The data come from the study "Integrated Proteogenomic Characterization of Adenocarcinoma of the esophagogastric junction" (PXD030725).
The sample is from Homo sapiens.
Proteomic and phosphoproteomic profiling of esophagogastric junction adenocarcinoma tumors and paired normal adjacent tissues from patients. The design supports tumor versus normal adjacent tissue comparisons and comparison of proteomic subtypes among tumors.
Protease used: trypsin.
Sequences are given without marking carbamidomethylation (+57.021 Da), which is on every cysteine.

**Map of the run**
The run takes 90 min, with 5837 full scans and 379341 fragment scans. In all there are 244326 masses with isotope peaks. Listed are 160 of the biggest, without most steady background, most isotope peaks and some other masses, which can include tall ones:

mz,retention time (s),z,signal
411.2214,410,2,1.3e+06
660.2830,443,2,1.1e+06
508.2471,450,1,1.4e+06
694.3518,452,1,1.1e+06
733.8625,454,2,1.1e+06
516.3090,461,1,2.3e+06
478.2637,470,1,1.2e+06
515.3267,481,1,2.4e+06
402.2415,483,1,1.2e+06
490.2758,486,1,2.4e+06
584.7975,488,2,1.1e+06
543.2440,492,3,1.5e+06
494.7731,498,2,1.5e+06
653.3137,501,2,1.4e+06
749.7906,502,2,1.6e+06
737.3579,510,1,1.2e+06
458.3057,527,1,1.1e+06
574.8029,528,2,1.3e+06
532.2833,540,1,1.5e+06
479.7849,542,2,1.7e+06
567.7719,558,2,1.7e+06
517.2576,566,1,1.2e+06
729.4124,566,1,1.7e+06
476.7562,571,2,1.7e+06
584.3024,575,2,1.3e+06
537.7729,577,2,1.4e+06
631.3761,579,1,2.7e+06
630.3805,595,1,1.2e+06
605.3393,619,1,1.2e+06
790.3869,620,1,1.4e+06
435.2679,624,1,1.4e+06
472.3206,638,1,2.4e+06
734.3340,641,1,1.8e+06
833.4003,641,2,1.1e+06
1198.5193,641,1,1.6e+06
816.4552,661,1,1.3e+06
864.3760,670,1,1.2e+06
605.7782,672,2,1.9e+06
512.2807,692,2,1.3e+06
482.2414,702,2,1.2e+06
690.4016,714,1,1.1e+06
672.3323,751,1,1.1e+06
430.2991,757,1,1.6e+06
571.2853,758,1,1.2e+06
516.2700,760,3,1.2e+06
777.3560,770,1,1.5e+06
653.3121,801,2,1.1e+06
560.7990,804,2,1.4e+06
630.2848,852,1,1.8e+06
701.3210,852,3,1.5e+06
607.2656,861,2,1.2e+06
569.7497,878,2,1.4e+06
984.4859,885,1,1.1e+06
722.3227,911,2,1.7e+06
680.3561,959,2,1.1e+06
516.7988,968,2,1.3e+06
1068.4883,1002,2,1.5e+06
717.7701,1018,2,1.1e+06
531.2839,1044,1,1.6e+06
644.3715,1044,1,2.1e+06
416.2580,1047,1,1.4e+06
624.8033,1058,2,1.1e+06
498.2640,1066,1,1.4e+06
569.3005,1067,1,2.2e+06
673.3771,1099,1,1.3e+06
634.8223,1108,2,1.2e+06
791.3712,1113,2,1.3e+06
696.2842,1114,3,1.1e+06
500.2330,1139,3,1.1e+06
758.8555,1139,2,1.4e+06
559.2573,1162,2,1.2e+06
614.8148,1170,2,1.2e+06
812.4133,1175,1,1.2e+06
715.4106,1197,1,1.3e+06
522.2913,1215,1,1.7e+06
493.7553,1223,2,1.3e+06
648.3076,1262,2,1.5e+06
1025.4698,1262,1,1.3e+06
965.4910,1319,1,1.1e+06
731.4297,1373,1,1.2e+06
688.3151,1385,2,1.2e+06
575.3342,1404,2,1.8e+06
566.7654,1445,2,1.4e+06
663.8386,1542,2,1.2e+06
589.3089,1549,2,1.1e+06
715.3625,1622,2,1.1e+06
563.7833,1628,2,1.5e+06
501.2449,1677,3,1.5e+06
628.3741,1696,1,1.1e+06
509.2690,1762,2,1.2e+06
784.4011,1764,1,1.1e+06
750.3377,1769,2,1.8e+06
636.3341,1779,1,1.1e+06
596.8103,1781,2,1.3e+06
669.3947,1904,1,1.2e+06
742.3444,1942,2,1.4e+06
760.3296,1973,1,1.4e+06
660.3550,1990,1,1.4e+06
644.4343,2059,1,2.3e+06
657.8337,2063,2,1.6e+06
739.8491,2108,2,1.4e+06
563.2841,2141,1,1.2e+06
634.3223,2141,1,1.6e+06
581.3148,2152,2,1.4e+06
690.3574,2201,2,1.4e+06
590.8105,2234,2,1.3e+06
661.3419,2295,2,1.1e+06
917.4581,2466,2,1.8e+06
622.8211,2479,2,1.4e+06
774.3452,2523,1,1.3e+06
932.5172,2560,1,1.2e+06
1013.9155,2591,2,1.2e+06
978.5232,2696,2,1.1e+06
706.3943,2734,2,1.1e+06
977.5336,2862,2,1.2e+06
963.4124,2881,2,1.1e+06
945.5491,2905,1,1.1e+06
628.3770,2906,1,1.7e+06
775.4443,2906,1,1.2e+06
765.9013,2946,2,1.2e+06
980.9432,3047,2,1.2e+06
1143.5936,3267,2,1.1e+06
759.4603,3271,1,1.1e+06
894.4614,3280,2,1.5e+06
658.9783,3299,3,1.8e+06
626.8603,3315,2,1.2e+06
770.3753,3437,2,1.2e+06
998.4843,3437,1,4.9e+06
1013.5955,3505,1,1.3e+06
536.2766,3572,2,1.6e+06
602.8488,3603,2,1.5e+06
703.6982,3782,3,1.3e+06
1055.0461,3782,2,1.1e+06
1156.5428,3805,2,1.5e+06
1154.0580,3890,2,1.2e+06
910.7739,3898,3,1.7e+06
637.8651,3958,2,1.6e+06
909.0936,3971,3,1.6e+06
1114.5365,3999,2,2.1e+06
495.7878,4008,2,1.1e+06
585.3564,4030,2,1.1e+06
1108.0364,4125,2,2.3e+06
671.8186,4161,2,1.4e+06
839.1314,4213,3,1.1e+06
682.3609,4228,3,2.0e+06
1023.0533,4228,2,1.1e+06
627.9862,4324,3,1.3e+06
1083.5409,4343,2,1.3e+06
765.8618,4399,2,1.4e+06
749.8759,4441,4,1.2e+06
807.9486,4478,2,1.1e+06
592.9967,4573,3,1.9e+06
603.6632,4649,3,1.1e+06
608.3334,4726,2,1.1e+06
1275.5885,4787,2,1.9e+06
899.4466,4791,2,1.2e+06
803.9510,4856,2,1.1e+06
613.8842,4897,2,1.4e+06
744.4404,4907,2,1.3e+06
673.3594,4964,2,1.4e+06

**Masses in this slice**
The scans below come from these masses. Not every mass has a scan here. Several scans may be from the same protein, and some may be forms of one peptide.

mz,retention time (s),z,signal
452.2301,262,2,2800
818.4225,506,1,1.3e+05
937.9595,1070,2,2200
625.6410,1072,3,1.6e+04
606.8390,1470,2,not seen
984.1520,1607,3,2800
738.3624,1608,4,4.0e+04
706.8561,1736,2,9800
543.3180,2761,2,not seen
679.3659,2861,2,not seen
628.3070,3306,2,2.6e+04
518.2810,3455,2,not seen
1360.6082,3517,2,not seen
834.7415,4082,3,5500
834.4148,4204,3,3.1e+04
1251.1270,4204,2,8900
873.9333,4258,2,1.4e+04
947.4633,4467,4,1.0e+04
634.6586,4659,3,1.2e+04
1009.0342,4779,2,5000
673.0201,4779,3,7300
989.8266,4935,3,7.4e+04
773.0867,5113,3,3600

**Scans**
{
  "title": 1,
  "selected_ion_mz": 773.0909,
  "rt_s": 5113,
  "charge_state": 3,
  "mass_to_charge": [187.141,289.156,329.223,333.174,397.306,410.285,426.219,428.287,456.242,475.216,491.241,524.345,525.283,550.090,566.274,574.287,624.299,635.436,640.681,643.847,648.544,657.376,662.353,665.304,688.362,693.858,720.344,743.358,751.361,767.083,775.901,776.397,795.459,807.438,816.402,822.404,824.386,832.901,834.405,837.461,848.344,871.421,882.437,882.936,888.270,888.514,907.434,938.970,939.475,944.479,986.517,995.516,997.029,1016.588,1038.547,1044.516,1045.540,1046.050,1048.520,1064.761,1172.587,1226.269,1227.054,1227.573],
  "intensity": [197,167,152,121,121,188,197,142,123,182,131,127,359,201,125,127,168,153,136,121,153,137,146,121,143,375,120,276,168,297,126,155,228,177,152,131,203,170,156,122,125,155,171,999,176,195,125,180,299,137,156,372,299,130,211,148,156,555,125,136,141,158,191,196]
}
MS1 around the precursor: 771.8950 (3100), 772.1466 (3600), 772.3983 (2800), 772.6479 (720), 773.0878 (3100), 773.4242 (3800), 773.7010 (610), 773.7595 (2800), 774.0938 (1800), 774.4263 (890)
Sequence: ILTLLVDYTLQTSLSMVNHR
Reliability: very high, 99%
What each peak is: 426.219 [y3], 525.283 [y4], 635.436 [b6-H2O], 693.858 [y12++], 743.358 [y6], 767.083 [parent-H2O+++], 824.386 [y14-NH3++], 832.901 [y14++], 882.437 [y15++], 938.970 [y16++], 939.475 [y16++ M+1], 986.517 [y17-H2O++], 995.516 [y17++], 1044.516 [y9], 1046.050 [y18++], 1172.587 [y10]

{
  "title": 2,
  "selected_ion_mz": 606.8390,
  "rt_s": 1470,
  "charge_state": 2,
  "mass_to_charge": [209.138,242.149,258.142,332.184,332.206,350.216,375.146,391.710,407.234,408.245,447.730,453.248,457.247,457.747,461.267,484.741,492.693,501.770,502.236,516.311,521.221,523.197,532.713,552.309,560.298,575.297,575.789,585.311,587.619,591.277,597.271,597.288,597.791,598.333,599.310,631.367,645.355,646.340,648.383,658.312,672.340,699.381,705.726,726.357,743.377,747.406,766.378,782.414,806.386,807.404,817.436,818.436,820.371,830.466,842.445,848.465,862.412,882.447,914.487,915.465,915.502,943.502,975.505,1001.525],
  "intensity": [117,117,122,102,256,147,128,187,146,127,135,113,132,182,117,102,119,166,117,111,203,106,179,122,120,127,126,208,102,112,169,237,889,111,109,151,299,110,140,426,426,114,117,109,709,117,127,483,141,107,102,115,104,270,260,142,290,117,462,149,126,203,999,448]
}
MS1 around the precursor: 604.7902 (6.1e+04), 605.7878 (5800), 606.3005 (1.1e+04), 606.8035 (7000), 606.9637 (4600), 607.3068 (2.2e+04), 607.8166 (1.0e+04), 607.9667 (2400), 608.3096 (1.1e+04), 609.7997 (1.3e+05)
Sequence: LGVTVASQGPAGR
Reliability: very high, 99%
What each peak is: 457.247 [y5], 585.311 [y6], 598.333 [parent-NH3++], 672.340 [y7], 726.357 [y8-NH3], 743.377 [y8], 842.445 [y9], 943.502 [y10]

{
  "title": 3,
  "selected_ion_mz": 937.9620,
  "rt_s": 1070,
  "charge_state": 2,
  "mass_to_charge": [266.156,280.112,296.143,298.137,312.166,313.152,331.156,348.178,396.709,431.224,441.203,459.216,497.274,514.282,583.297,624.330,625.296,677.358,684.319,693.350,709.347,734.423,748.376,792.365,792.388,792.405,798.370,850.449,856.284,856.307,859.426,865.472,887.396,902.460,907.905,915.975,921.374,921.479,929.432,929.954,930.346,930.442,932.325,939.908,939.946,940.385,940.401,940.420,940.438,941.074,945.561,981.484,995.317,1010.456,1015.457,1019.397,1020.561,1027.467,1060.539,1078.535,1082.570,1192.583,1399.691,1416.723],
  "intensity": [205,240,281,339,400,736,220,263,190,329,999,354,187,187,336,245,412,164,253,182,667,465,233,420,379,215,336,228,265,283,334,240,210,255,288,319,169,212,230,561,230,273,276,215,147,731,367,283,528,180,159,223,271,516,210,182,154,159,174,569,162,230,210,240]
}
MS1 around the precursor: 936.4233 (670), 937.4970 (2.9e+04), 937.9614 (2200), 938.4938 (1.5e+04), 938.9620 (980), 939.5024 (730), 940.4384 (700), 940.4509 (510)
Sequence: SATAQPQNPDMTHVIHK
Reliability: moderate, 65%
Next best: other [very low, 35%]
What each peak is: 313.152 [b4-H2O], 331.156 [b4], 431.224 [a5], 441.203 [b5-H2O], 459.216 [b5], 684.319 [b7], 734.423 [y6], 798.370 [b8], 865.472 [y7], 929.432 [parent-NH3++], 1010.456 [b10], 1060.539 [y9-NH3], 1399.691 [y12-NH3], 1416.723 [y12]

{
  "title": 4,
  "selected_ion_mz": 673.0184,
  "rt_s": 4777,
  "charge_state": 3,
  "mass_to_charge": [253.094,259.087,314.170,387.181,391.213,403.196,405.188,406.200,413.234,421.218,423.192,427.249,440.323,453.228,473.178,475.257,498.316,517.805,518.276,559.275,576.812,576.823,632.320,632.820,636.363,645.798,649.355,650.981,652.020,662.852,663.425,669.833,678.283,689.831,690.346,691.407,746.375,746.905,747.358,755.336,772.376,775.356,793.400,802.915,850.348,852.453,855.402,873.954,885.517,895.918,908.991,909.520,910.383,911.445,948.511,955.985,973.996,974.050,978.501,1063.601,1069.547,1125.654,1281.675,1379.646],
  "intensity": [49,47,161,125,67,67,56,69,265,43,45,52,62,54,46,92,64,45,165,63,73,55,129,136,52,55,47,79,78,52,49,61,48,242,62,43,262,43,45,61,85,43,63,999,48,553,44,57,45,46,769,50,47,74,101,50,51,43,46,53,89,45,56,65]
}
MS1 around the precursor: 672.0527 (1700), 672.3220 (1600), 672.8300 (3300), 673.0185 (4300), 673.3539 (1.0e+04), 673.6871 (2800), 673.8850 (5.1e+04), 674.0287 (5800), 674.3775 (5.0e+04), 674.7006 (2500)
Sequence: AELVLLDHGLYQFLEEK
Reliability: very high, 99%
What each peak is: 253.094 [internal DH], 314.170 [b3], 387.181 [y3-H2O], 413.234 [b4], 518.276 [y4], 632.320 [y10++], 632.820 [y10++ M+1], 689.831 [y11++], 746.375 [y12++], 793.400 [y6], 802.915 [y13++], 852.453 [y14++], 908.991 [y15++], 948.511 [b9], 1069.547 [y8]

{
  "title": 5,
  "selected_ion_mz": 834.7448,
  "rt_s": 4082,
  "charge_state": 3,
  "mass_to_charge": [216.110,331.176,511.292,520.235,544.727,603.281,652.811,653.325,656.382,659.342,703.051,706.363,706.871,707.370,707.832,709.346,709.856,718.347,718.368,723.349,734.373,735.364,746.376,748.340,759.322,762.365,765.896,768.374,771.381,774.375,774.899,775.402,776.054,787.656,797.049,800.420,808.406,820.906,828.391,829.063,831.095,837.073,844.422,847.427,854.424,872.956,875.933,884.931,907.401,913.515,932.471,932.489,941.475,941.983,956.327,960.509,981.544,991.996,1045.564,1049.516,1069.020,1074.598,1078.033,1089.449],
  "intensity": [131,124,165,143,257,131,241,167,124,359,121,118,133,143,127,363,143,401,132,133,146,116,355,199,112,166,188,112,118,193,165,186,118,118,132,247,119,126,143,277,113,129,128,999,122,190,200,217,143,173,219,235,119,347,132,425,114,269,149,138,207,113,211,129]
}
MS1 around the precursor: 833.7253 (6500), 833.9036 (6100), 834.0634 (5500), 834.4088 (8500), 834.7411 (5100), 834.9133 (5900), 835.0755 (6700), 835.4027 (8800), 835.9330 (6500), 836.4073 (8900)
Sequence: LSFGDTLQVQNIHGAFN[Deamidated]ALGGADR
Reliability: high, 90%
What each peak is: 520.235 [b5], 603.281 [b6-H2O], 659.342 [y7], 718.368 [b13-H2O++], 734.373 [b7], 762.365 [y15-H2O++], 771.381 [y15++], 774.375 [y8], 797.049 [y23+++], 820.906 [y16++], 829.063 [parent-NH3+++], 844.422 [b8-H2O], 875.933 [y17-H2O++], 884.931 [y17++], 932.471 [y18-H2O++], 941.475 [y18++], 991.996 [y19++], 1049.516 [y11], 1069.020 [y21-H2O++], 1078.033 [y21++]

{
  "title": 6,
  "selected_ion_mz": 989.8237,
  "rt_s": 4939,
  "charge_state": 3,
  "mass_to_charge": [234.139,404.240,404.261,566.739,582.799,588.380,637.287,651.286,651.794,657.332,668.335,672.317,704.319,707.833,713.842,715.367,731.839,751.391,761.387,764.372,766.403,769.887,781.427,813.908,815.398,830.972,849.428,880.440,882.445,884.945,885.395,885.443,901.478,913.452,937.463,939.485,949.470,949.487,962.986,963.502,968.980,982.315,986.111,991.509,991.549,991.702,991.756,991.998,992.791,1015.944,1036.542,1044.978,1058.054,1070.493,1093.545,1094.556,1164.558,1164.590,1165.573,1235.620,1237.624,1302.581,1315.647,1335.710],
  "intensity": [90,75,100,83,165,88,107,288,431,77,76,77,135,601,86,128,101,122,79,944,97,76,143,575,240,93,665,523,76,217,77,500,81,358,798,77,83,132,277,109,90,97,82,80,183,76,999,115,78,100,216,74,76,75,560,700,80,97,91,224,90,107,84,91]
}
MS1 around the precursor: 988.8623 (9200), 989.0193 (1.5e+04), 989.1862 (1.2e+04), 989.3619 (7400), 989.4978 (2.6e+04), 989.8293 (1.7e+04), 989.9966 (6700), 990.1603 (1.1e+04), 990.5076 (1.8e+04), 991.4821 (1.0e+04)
Sequence: none found

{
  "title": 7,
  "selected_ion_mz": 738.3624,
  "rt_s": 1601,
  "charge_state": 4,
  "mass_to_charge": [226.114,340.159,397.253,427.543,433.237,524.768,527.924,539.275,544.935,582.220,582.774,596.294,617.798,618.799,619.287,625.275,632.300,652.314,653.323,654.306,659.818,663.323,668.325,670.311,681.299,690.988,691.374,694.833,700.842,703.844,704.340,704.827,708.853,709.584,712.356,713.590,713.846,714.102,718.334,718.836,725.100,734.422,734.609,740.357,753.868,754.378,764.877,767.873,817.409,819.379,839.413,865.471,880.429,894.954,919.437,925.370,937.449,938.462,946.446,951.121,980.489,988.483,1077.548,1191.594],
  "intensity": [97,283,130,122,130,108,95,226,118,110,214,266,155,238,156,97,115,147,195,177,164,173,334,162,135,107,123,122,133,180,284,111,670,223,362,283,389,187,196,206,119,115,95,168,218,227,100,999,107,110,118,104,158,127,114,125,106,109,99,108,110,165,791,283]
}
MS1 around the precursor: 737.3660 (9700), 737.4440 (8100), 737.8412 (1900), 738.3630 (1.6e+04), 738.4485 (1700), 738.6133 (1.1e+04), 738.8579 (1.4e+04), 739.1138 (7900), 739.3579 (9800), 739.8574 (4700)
Sequence: VPGNFHVSTHSATAQPQNPDMTHVIHK
Reliability: high, 90%
What each peak is: 340.159 [internal PQN], 397.253 [y3], 433.237 [y7++], 539.275 [y9++], 596.294 [y10++], 617.798 [b12++], 652.314 [b6], 659.818 [b13-NH3++], 668.325 [b13++], 681.299 [internal PDMTHV], 694.833 [b14-H2O++], 703.844 [b14++], 704.340 [b14++ M+1], 708.853 [y12++], 713.590 [y26++++], 713.846 [y26++++ M+1], 714.102 [y26++++ M+2], 734.422 [y6], 767.873 [b15++], 865.471 [y7], 880.429 [b17++], 937.449 [b18++], 951.121 [y26+++], 980.489 [y8], 1077.548 [y9], 1191.594 [y10]

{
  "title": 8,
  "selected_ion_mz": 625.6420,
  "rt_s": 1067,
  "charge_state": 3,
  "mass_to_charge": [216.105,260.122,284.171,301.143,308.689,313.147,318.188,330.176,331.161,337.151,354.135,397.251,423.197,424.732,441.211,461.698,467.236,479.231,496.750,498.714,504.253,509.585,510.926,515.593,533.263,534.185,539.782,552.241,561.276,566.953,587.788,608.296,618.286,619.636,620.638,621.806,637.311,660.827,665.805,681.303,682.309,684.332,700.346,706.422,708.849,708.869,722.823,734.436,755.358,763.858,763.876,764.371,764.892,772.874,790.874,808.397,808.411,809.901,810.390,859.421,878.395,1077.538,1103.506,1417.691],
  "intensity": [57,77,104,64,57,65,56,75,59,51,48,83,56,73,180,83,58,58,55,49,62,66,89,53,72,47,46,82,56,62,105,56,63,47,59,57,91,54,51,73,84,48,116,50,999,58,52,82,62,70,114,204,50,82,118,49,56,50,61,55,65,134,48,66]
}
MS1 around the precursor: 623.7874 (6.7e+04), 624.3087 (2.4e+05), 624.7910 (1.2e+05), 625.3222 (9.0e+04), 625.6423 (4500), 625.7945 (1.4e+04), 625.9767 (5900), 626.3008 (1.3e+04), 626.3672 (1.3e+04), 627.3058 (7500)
Against scan 7, this peptide measures about 1075.52 Da lighter. Shared peaks include that scan's y3, y6, y9 and y12++.
Sequence: SATAQPQNPDMTHVIHK
Reliability: very high, 99%
What each peak is: 260.122 [b3], 284.171 [y2], 313.147 [b4-H2O], 331.161 [b4], 397.251 [y3], 424.732 [y7-NH3++], 441.211 [b5-H2O], 552.241 [internal PQNPD], 587.788 [y10-NH3++], 619.636 [parent-H2O+++], 681.303 [b13-H2O++], 684.332 [b7], 700.346 [y12-NH3++], 708.849 [y12++], 734.436 [y6], 763.876 [y13-H2O++], 764.371 [y13-NH3++], 772.874 [y13++], 808.397 [y14++], 878.395 [b9-NH3], 1077.538 [y9]

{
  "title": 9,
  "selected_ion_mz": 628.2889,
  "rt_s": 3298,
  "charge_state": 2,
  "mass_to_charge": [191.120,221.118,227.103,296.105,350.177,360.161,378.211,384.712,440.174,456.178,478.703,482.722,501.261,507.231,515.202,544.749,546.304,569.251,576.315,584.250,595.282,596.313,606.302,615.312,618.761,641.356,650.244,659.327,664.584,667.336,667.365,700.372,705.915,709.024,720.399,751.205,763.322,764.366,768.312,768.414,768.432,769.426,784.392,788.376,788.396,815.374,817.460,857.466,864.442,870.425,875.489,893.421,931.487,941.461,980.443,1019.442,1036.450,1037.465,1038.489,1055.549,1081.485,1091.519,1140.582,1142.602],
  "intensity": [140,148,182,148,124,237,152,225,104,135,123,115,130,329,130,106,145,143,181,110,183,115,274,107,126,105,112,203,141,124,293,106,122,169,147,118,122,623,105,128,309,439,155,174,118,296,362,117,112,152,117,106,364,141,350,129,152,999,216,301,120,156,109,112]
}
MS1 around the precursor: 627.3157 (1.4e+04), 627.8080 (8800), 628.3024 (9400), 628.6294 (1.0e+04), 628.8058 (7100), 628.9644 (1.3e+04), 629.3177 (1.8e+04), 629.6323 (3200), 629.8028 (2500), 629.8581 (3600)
Sequence: FAGSESAVFHGF
Reliability: very high, 99%
What each peak is: 191.120 [a2], 360.161 [y3], 507.231 [y4], 606.302 [y5], 764.366 [y7], 893.421 [y8], 980.443 [y9], 1019.442 [y10-H2O], 1037.465 [y10]

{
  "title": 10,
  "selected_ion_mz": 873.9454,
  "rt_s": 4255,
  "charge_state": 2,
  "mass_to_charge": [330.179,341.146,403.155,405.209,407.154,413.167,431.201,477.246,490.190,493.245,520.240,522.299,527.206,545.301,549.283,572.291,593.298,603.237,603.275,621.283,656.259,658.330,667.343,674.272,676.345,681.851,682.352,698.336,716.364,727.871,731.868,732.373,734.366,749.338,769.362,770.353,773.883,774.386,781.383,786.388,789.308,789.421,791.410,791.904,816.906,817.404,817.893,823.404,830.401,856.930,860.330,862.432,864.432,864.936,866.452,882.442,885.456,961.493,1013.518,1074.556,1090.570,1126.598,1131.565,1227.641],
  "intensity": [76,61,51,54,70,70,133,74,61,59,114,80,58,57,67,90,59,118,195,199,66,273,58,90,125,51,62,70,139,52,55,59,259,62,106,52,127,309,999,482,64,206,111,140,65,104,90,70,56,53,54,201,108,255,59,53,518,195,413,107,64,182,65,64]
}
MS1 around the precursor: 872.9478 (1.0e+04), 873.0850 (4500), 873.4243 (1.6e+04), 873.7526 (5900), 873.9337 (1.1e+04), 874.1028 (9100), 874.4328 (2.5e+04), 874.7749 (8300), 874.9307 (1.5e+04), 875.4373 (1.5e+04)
Sequence: LSFGDTLQVQNIHGAF
Reliability: very high, 99%
What each peak is: 330.179 [b3-H2O], 405.209 [b4], 407.154 [internal SFGD], 431.201 [y4], 520.240 [b5], 603.275 [b6-H2O], 621.283 [b6], 658.330 [y6], 716.364 [b7-H2O], 734.366 [b7], 769.362 [y7-NH3], 773.883 [y14++], 786.388 [y7], 791.410 [b15++], 817.404 [y15++], 862.432 [b8], 864.936 [parent-H2O++], 885.456 [y8], 961.493 [b9], 1013.518 [y9], 1126.598 [y10], 1227.641 [y11]

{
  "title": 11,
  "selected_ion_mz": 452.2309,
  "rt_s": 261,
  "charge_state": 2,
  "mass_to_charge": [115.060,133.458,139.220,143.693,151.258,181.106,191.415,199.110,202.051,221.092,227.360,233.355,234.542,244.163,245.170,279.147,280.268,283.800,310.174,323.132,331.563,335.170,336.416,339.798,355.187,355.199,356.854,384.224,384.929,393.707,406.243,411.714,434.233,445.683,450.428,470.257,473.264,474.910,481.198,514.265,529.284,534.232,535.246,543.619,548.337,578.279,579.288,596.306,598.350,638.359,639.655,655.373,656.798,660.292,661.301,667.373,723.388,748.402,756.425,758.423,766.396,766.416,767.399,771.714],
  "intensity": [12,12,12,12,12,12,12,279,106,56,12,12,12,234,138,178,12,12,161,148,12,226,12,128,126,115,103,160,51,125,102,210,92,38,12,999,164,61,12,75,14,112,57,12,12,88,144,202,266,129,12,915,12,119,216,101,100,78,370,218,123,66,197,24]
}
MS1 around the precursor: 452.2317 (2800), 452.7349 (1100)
Sequence: M[Oxidation]TGKPEPK
Reliability: high, 95%
What each peak is: 221.092 [a2], 244.163 [y2], 355.199 [y3-H2O], 384.224 [internal TGKP], 470.257 [y4], 598.350 [y5], 655.373 [y6], 660.292 [b6], 756.425 [y7]

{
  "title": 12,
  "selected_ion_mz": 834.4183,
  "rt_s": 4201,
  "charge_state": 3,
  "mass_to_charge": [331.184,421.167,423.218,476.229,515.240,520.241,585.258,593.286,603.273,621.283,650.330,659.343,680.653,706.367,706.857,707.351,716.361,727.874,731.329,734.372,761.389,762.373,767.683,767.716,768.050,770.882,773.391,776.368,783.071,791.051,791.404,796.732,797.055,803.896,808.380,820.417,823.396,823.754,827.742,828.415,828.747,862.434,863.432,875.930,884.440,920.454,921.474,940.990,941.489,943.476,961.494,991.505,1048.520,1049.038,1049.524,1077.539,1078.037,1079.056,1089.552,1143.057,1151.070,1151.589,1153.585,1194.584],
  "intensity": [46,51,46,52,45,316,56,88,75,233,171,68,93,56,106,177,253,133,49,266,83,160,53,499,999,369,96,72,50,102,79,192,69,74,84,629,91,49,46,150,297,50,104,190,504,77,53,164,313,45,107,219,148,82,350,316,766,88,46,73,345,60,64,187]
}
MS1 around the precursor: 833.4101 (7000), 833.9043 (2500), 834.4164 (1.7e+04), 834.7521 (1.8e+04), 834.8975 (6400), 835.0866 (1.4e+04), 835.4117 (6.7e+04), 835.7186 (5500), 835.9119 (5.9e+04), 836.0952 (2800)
Relative to scan 5, the neutral mass is about 0.98 Da lighter. Recurring here: scan 5's b5, b7 and y7. Moved by the same mass, divided by the ion's charge: that scan's y8 to 773.391, y11 to 1048.520, y15++ to 770.882, y16++ to 820.417, y17++ to 884.440.
Sequence: LSFGDTLQVQNIHGAFNALGGADR
Reliability: very high, 99%
What each peak is: 520.241 [b5], 593.286 [y12++], 603.273 [b6-H2O], 621.283 [b6], 659.343 [y7], 706.857 [y14++], 716.361 [b7-H2O], 734.372 [b7], 762.373 [y15-NH3++], 767.716 [y22+++], 768.050 [y22+++ M+1], 770.882 [y15++], 773.391 [y8], 791.404 [b15++], 796.732 [y23+++], 820.417 [y16++], 828.415 [parent-H2O+++], 828.747 [parent-NH3+++], 862.434 [b8], 875.930 [y17-NH3++], 884.440 [y17++], 920.454 [y9], 940.990 [y18++], 941.489 [y18++ M+1], 943.476 [b9-H2O], 961.494 [b9], 991.505 [y10], 1048.520 [y11], 1049.038 [y20++], 1077.539 [y21++], 1078.037 [y21++ M+1], 1089.552 [b10], 1151.070 [y22++], 1194.584 [y23++]

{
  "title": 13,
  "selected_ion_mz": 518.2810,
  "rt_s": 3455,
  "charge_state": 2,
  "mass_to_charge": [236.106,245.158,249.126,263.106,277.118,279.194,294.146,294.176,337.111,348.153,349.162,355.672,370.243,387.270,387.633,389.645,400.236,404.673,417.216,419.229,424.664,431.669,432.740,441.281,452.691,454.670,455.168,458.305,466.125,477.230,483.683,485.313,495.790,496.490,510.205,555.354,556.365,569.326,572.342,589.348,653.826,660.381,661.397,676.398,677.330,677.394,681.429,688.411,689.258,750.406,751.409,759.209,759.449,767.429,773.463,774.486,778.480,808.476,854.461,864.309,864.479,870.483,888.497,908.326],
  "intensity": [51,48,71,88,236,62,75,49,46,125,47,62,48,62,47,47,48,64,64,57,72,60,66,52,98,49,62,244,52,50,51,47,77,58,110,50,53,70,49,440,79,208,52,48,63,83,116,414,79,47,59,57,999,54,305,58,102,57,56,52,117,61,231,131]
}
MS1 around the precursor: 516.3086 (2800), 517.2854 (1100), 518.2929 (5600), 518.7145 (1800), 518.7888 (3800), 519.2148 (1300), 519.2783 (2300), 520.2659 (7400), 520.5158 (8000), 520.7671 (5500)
Sequence: FEAVMAVLR
Reliability: very high, 99%
What each peak is: 249.126 [a2], 277.118 [b2], 348.153 [b3], 370.243 [y3-NH3], 387.270 [y3], 441.281 [y4-NH3], 458.305 [y4], 589.348 [y5], 688.411 [y6], 759.449 [y7], 870.483 [y8-H2O], 888.497 [y8]

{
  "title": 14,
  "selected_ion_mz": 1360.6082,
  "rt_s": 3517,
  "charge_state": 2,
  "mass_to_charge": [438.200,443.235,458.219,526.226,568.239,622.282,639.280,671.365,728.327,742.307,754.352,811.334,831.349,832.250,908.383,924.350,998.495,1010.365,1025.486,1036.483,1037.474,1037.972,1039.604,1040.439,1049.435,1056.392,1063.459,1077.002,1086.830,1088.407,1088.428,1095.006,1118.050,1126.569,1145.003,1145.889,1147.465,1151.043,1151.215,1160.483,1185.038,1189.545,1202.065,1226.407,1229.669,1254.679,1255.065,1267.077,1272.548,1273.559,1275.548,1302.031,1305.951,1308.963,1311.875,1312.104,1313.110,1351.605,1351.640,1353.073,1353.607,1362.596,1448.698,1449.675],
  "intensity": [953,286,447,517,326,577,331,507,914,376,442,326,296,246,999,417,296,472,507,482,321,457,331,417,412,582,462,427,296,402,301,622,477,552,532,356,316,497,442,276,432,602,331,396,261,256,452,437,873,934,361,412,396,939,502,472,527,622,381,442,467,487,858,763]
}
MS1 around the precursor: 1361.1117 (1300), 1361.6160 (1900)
Sequence: TLENDEEQEALPSLDKPGWYSQGN
Reliability: high, 90%
What each peak is: 458.219 [b4], 568.239 [y5], 811.334 [y7], 831.349 [b7], 908.383 [y8], 1036.483 [y9], 1077.002 [b19++], 1088.428 [b9], 1202.065 [b21++], 1272.548 [b11], 1273.559 [b11 M+1], 1351.605 [parent-H2O++], 1351.640 [y12], 1448.698 [y13]

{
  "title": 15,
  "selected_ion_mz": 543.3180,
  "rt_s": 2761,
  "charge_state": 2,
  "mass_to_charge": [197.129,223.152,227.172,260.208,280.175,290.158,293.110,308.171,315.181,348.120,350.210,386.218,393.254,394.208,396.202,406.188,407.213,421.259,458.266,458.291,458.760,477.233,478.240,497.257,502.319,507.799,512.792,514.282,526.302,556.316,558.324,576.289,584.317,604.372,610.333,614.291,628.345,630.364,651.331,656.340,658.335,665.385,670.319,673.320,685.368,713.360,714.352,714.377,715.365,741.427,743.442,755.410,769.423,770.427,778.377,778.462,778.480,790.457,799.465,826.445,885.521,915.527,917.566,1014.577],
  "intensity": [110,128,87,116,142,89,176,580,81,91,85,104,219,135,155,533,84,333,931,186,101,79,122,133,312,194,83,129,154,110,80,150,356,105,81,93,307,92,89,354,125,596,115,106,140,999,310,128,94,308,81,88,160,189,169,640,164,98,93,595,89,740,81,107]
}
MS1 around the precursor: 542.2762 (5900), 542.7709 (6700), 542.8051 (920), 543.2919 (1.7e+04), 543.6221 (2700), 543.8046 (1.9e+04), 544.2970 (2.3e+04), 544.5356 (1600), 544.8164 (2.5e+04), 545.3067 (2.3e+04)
Sequence: AVHLYELLK
Reliability: very high, 99%
What each peak is: 280.175 [a3], 290.158 [b3-H2O], 293.110 [internal YE], 308.171 [b3], 421.259 [b4], 458.266 [y7++], 502.319 [y4], 507.799 [y8++], 584.317 [b5], 665.385 [y5], 685.368 [a6], 713.360 [b6], 778.462 [y6], 826.445 [b7], 915.527 [y7]

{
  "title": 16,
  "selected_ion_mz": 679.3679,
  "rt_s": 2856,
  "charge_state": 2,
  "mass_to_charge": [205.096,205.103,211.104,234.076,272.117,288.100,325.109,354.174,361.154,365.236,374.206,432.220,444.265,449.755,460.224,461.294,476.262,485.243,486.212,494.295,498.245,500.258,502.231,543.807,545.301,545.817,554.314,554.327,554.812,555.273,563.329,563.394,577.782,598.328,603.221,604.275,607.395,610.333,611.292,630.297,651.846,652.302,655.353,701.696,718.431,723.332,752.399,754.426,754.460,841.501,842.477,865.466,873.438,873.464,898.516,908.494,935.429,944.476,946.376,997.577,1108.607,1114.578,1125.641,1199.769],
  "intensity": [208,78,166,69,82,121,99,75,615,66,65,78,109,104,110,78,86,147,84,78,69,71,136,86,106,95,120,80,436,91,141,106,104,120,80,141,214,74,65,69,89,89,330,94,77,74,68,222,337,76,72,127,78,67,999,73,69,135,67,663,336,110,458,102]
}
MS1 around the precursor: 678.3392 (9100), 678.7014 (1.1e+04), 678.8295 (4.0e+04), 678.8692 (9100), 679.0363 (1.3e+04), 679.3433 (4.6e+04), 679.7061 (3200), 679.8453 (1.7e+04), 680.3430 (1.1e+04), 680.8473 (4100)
Sequence: TMQVGSFILHPK
Reliability: very high, 99%
What each peak is: 205.103 [a2], 361.154 [b3], 449.755 [y8++], 460.224 [b4], 554.314 [y10-H2O++], 554.812 [y10-NH3++], 563.329 [y10++], 604.275 [b6], 607.395 [y5], 754.460 [y6], 841.501 [y7], 898.516 [y8], 997.577 [y9], 1108.607 [y10-NH3], 1114.578 [b10], 1125.641 [y10]

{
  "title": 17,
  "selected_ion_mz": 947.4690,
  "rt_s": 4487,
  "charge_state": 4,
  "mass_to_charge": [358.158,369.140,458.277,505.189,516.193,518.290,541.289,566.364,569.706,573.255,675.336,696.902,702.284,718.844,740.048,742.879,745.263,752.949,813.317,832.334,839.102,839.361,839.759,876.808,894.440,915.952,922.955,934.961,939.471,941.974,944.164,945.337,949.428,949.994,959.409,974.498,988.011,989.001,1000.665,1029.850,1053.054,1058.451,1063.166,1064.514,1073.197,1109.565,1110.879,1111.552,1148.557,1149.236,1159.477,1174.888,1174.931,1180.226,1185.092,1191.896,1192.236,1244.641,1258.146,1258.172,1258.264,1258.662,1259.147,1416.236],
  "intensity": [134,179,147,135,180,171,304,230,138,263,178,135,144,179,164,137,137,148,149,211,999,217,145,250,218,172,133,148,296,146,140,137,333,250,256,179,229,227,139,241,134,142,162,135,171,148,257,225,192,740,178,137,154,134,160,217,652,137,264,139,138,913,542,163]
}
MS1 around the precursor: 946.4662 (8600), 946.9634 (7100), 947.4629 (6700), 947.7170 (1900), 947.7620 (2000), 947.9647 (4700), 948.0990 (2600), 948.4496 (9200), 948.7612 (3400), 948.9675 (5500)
Sequence: TLENDEEQEALPSLDKPGWYSQGNAVHLYELLK
Reliability: high, 90%
What each peak is: 458.277 [y7++], 516.193 [internal EEQE], 573.255 [b5], 702.284 [b6], 740.048 [y19+++], 813.317 [b7-H2O], 839.102 [y22+++], 876.808 [y23+++], 939.471 [y16++], 959.409 [b8], 988.011 [y17++], 1109.565 [y19++], 1148.557 [y30+++], 1159.477 [b10], 1258.146 [y22++]

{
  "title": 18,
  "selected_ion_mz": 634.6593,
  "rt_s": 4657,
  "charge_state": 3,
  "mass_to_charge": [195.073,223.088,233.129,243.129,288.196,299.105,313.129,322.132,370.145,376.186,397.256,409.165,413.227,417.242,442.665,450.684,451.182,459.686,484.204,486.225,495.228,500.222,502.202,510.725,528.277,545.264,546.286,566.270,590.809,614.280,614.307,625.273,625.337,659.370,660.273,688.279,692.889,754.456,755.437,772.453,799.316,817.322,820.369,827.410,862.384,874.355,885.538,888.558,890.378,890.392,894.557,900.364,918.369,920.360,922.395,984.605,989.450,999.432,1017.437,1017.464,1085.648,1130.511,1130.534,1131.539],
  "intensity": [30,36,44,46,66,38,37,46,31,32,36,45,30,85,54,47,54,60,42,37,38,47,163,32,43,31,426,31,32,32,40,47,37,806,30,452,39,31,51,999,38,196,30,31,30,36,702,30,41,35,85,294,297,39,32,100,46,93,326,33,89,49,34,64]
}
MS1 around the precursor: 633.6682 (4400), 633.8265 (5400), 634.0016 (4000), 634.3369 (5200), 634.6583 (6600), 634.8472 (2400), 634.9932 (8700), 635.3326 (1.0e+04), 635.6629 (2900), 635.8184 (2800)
Sequence: HYSNWETVLILEELR
Reliability: very high, 99%
What each peak is: 370.145 [b3-H2O], 409.165 [b6++], 417.242 [y3], 450.684 [b7-H2O++], 451.182 [b7-H2O++ M+1], 459.686 [b7++], 500.222 [b8-H2O++], 502.202 [b4], 528.277 [y4-H2O], 546.286 [y4], 659.370 [y5], 688.279 [b5], 772.453 [y6], 799.316 [b6-H2O], 817.322 [b6], 885.538 [y7], 890.378 [a7], 900.364 [b7-H2O], 918.369 [b7], 984.605 [y8], 999.432 [b8-H2O], 1017.437 [b8], 1085.648 [y9], 1130.511 [b9]

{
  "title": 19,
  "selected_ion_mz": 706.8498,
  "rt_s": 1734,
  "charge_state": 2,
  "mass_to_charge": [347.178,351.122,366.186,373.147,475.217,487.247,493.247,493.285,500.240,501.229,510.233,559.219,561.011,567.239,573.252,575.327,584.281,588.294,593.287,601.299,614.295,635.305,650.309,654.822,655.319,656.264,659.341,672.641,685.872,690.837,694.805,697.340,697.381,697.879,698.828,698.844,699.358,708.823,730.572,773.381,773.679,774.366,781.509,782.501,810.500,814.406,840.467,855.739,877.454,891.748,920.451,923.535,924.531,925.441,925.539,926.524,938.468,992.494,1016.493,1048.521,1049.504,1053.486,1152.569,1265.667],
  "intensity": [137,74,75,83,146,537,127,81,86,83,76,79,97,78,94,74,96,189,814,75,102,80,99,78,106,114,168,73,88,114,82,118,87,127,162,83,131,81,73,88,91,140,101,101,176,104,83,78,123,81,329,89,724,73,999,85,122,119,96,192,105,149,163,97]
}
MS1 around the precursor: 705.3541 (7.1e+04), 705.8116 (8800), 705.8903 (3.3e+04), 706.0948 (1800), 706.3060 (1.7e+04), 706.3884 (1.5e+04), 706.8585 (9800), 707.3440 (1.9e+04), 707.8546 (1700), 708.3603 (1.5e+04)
Compared with scan 12, the neutral mass is about 1088.55 Da lighter. Shared peaks include that scan's y7, y8, y9 and y12++.
Sequence: NIHGAFNALGGADR
Reliability: high, 90%
What each peak is: 347.178 [b3-H2O], 475.217 [y5], 487.247 [y10-H2O++], 493.247 [b5], 584.281 [y12-H2O++], 593.287 [y12++], 659.341 [y7], 773.381 [y8], 920.451 [y9], 938.468 [b9]

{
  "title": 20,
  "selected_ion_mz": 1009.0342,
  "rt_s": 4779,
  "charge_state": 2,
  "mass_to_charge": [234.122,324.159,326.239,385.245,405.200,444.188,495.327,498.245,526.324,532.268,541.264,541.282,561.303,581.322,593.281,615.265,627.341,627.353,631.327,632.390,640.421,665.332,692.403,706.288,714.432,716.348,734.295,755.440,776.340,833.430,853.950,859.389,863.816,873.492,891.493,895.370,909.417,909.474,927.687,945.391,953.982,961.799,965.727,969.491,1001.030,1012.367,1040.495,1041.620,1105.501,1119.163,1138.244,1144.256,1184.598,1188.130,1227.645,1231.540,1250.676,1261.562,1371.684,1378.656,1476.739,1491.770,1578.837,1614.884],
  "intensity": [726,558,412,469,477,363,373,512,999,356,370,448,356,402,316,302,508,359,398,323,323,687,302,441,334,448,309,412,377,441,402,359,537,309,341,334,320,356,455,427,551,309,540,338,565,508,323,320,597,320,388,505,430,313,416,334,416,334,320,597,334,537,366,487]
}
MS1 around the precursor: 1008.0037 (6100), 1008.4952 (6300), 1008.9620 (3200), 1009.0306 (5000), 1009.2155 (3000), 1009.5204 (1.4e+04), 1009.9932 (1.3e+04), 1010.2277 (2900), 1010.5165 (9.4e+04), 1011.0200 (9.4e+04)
Sequence: AELVLLDHGLYQFLEEK
Reliability: high, 90%
What each peak is: 405.200 [y3], 526.324 [b5], 873.492 [b8-H2O], 891.493 [b8], 1378.656 [y11], 1491.770 [y12]

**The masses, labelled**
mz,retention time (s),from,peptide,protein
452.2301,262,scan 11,M[Oxidation]TGKPEPK,NT5DC1
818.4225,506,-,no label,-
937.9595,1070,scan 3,SATAQPQNPDMTHVIHK (uncertain),"ERGIC1, if the peptide is right"
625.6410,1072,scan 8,SATAQPQNPDMTHVIHK,ERGIC1
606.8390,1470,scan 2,LGVTVASQGPAGR,ITGA3
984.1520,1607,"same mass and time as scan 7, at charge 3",VPGNFHVSTHSATAQPQNPDMTHVIHK,ERGIC1
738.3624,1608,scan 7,VPGNFHVSTHSATAQPQNPDMTHVIHK,ERGIC1
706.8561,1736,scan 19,NIHGAFNALGGADR,ERGIC1
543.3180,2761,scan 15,AVHLYELLK,NT5DC1
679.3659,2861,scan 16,TMQVGSFILHPK,ITGA3
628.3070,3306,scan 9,FAGSESAVFHGF,ITGA3
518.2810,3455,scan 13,FEAVMAVLR,ADCK5
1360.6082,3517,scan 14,TLENDEEQEALPSLDKPGWYSQGN,NT5DC1
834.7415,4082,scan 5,LSFGDTLQVQNIHGAFN[Deamidated]ALGGADR,ERGIC1
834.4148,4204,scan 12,LSFGDTLQVQNIHGAFNALGGADR,ERGIC1
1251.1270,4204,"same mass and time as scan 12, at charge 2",LSFGDTLQVQNIHGAFNALGGADR,ERGIC1
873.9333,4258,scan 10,LSFGDTLQVQNIHGAF,ERGIC1
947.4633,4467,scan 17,TLENDEEQEALPSLDKPGWYSQGNAVHLYELLK,NT5DC1
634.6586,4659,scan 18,HYSNWETVLILEELR,NT5DC1
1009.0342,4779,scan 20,AELVLLDHGLYQFLEEK,ADCK5
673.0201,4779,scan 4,AELVLLDHGLYQFLEEK,ADCK5
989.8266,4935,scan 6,no label,-
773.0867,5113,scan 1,ILTLLVDYTLQTSLSMVNHR,ITGA3

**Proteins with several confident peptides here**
- Scans 1, 2, 9 and 16: 4 peptides of Integrin alpha-3 (ITGA3, P26006). These scans cover residues 124-136, 253-264, 531-542 and 751-770 of its 1051 residues.
- Scans 4, 13 and 20: 2 peptides of Uncharacterized aarF domain-containing protein kinase 5 (ADCK5, Q3MIX3). These scans cover residues 376-392 and 463-471 of its 580 residues.
- Scans 5, 7, 8, 10, 12 and 19: 5 peptides of Endoplasmic reticulum-Golgi intermediate compartment protein 1 (ERGIC1, Q969X5). These scans cover residues 126-176 of its 290 residues. Scan 3 may belong here too.
- Scans 11, 14, 15, 17 and 18: 5 peptides of 5'-nucleotidase domain-containing protein 1 (NT5DC1, Q5TFE4). These scans cover residues 266-298, 300-307 and 324-338 of its 455 residues.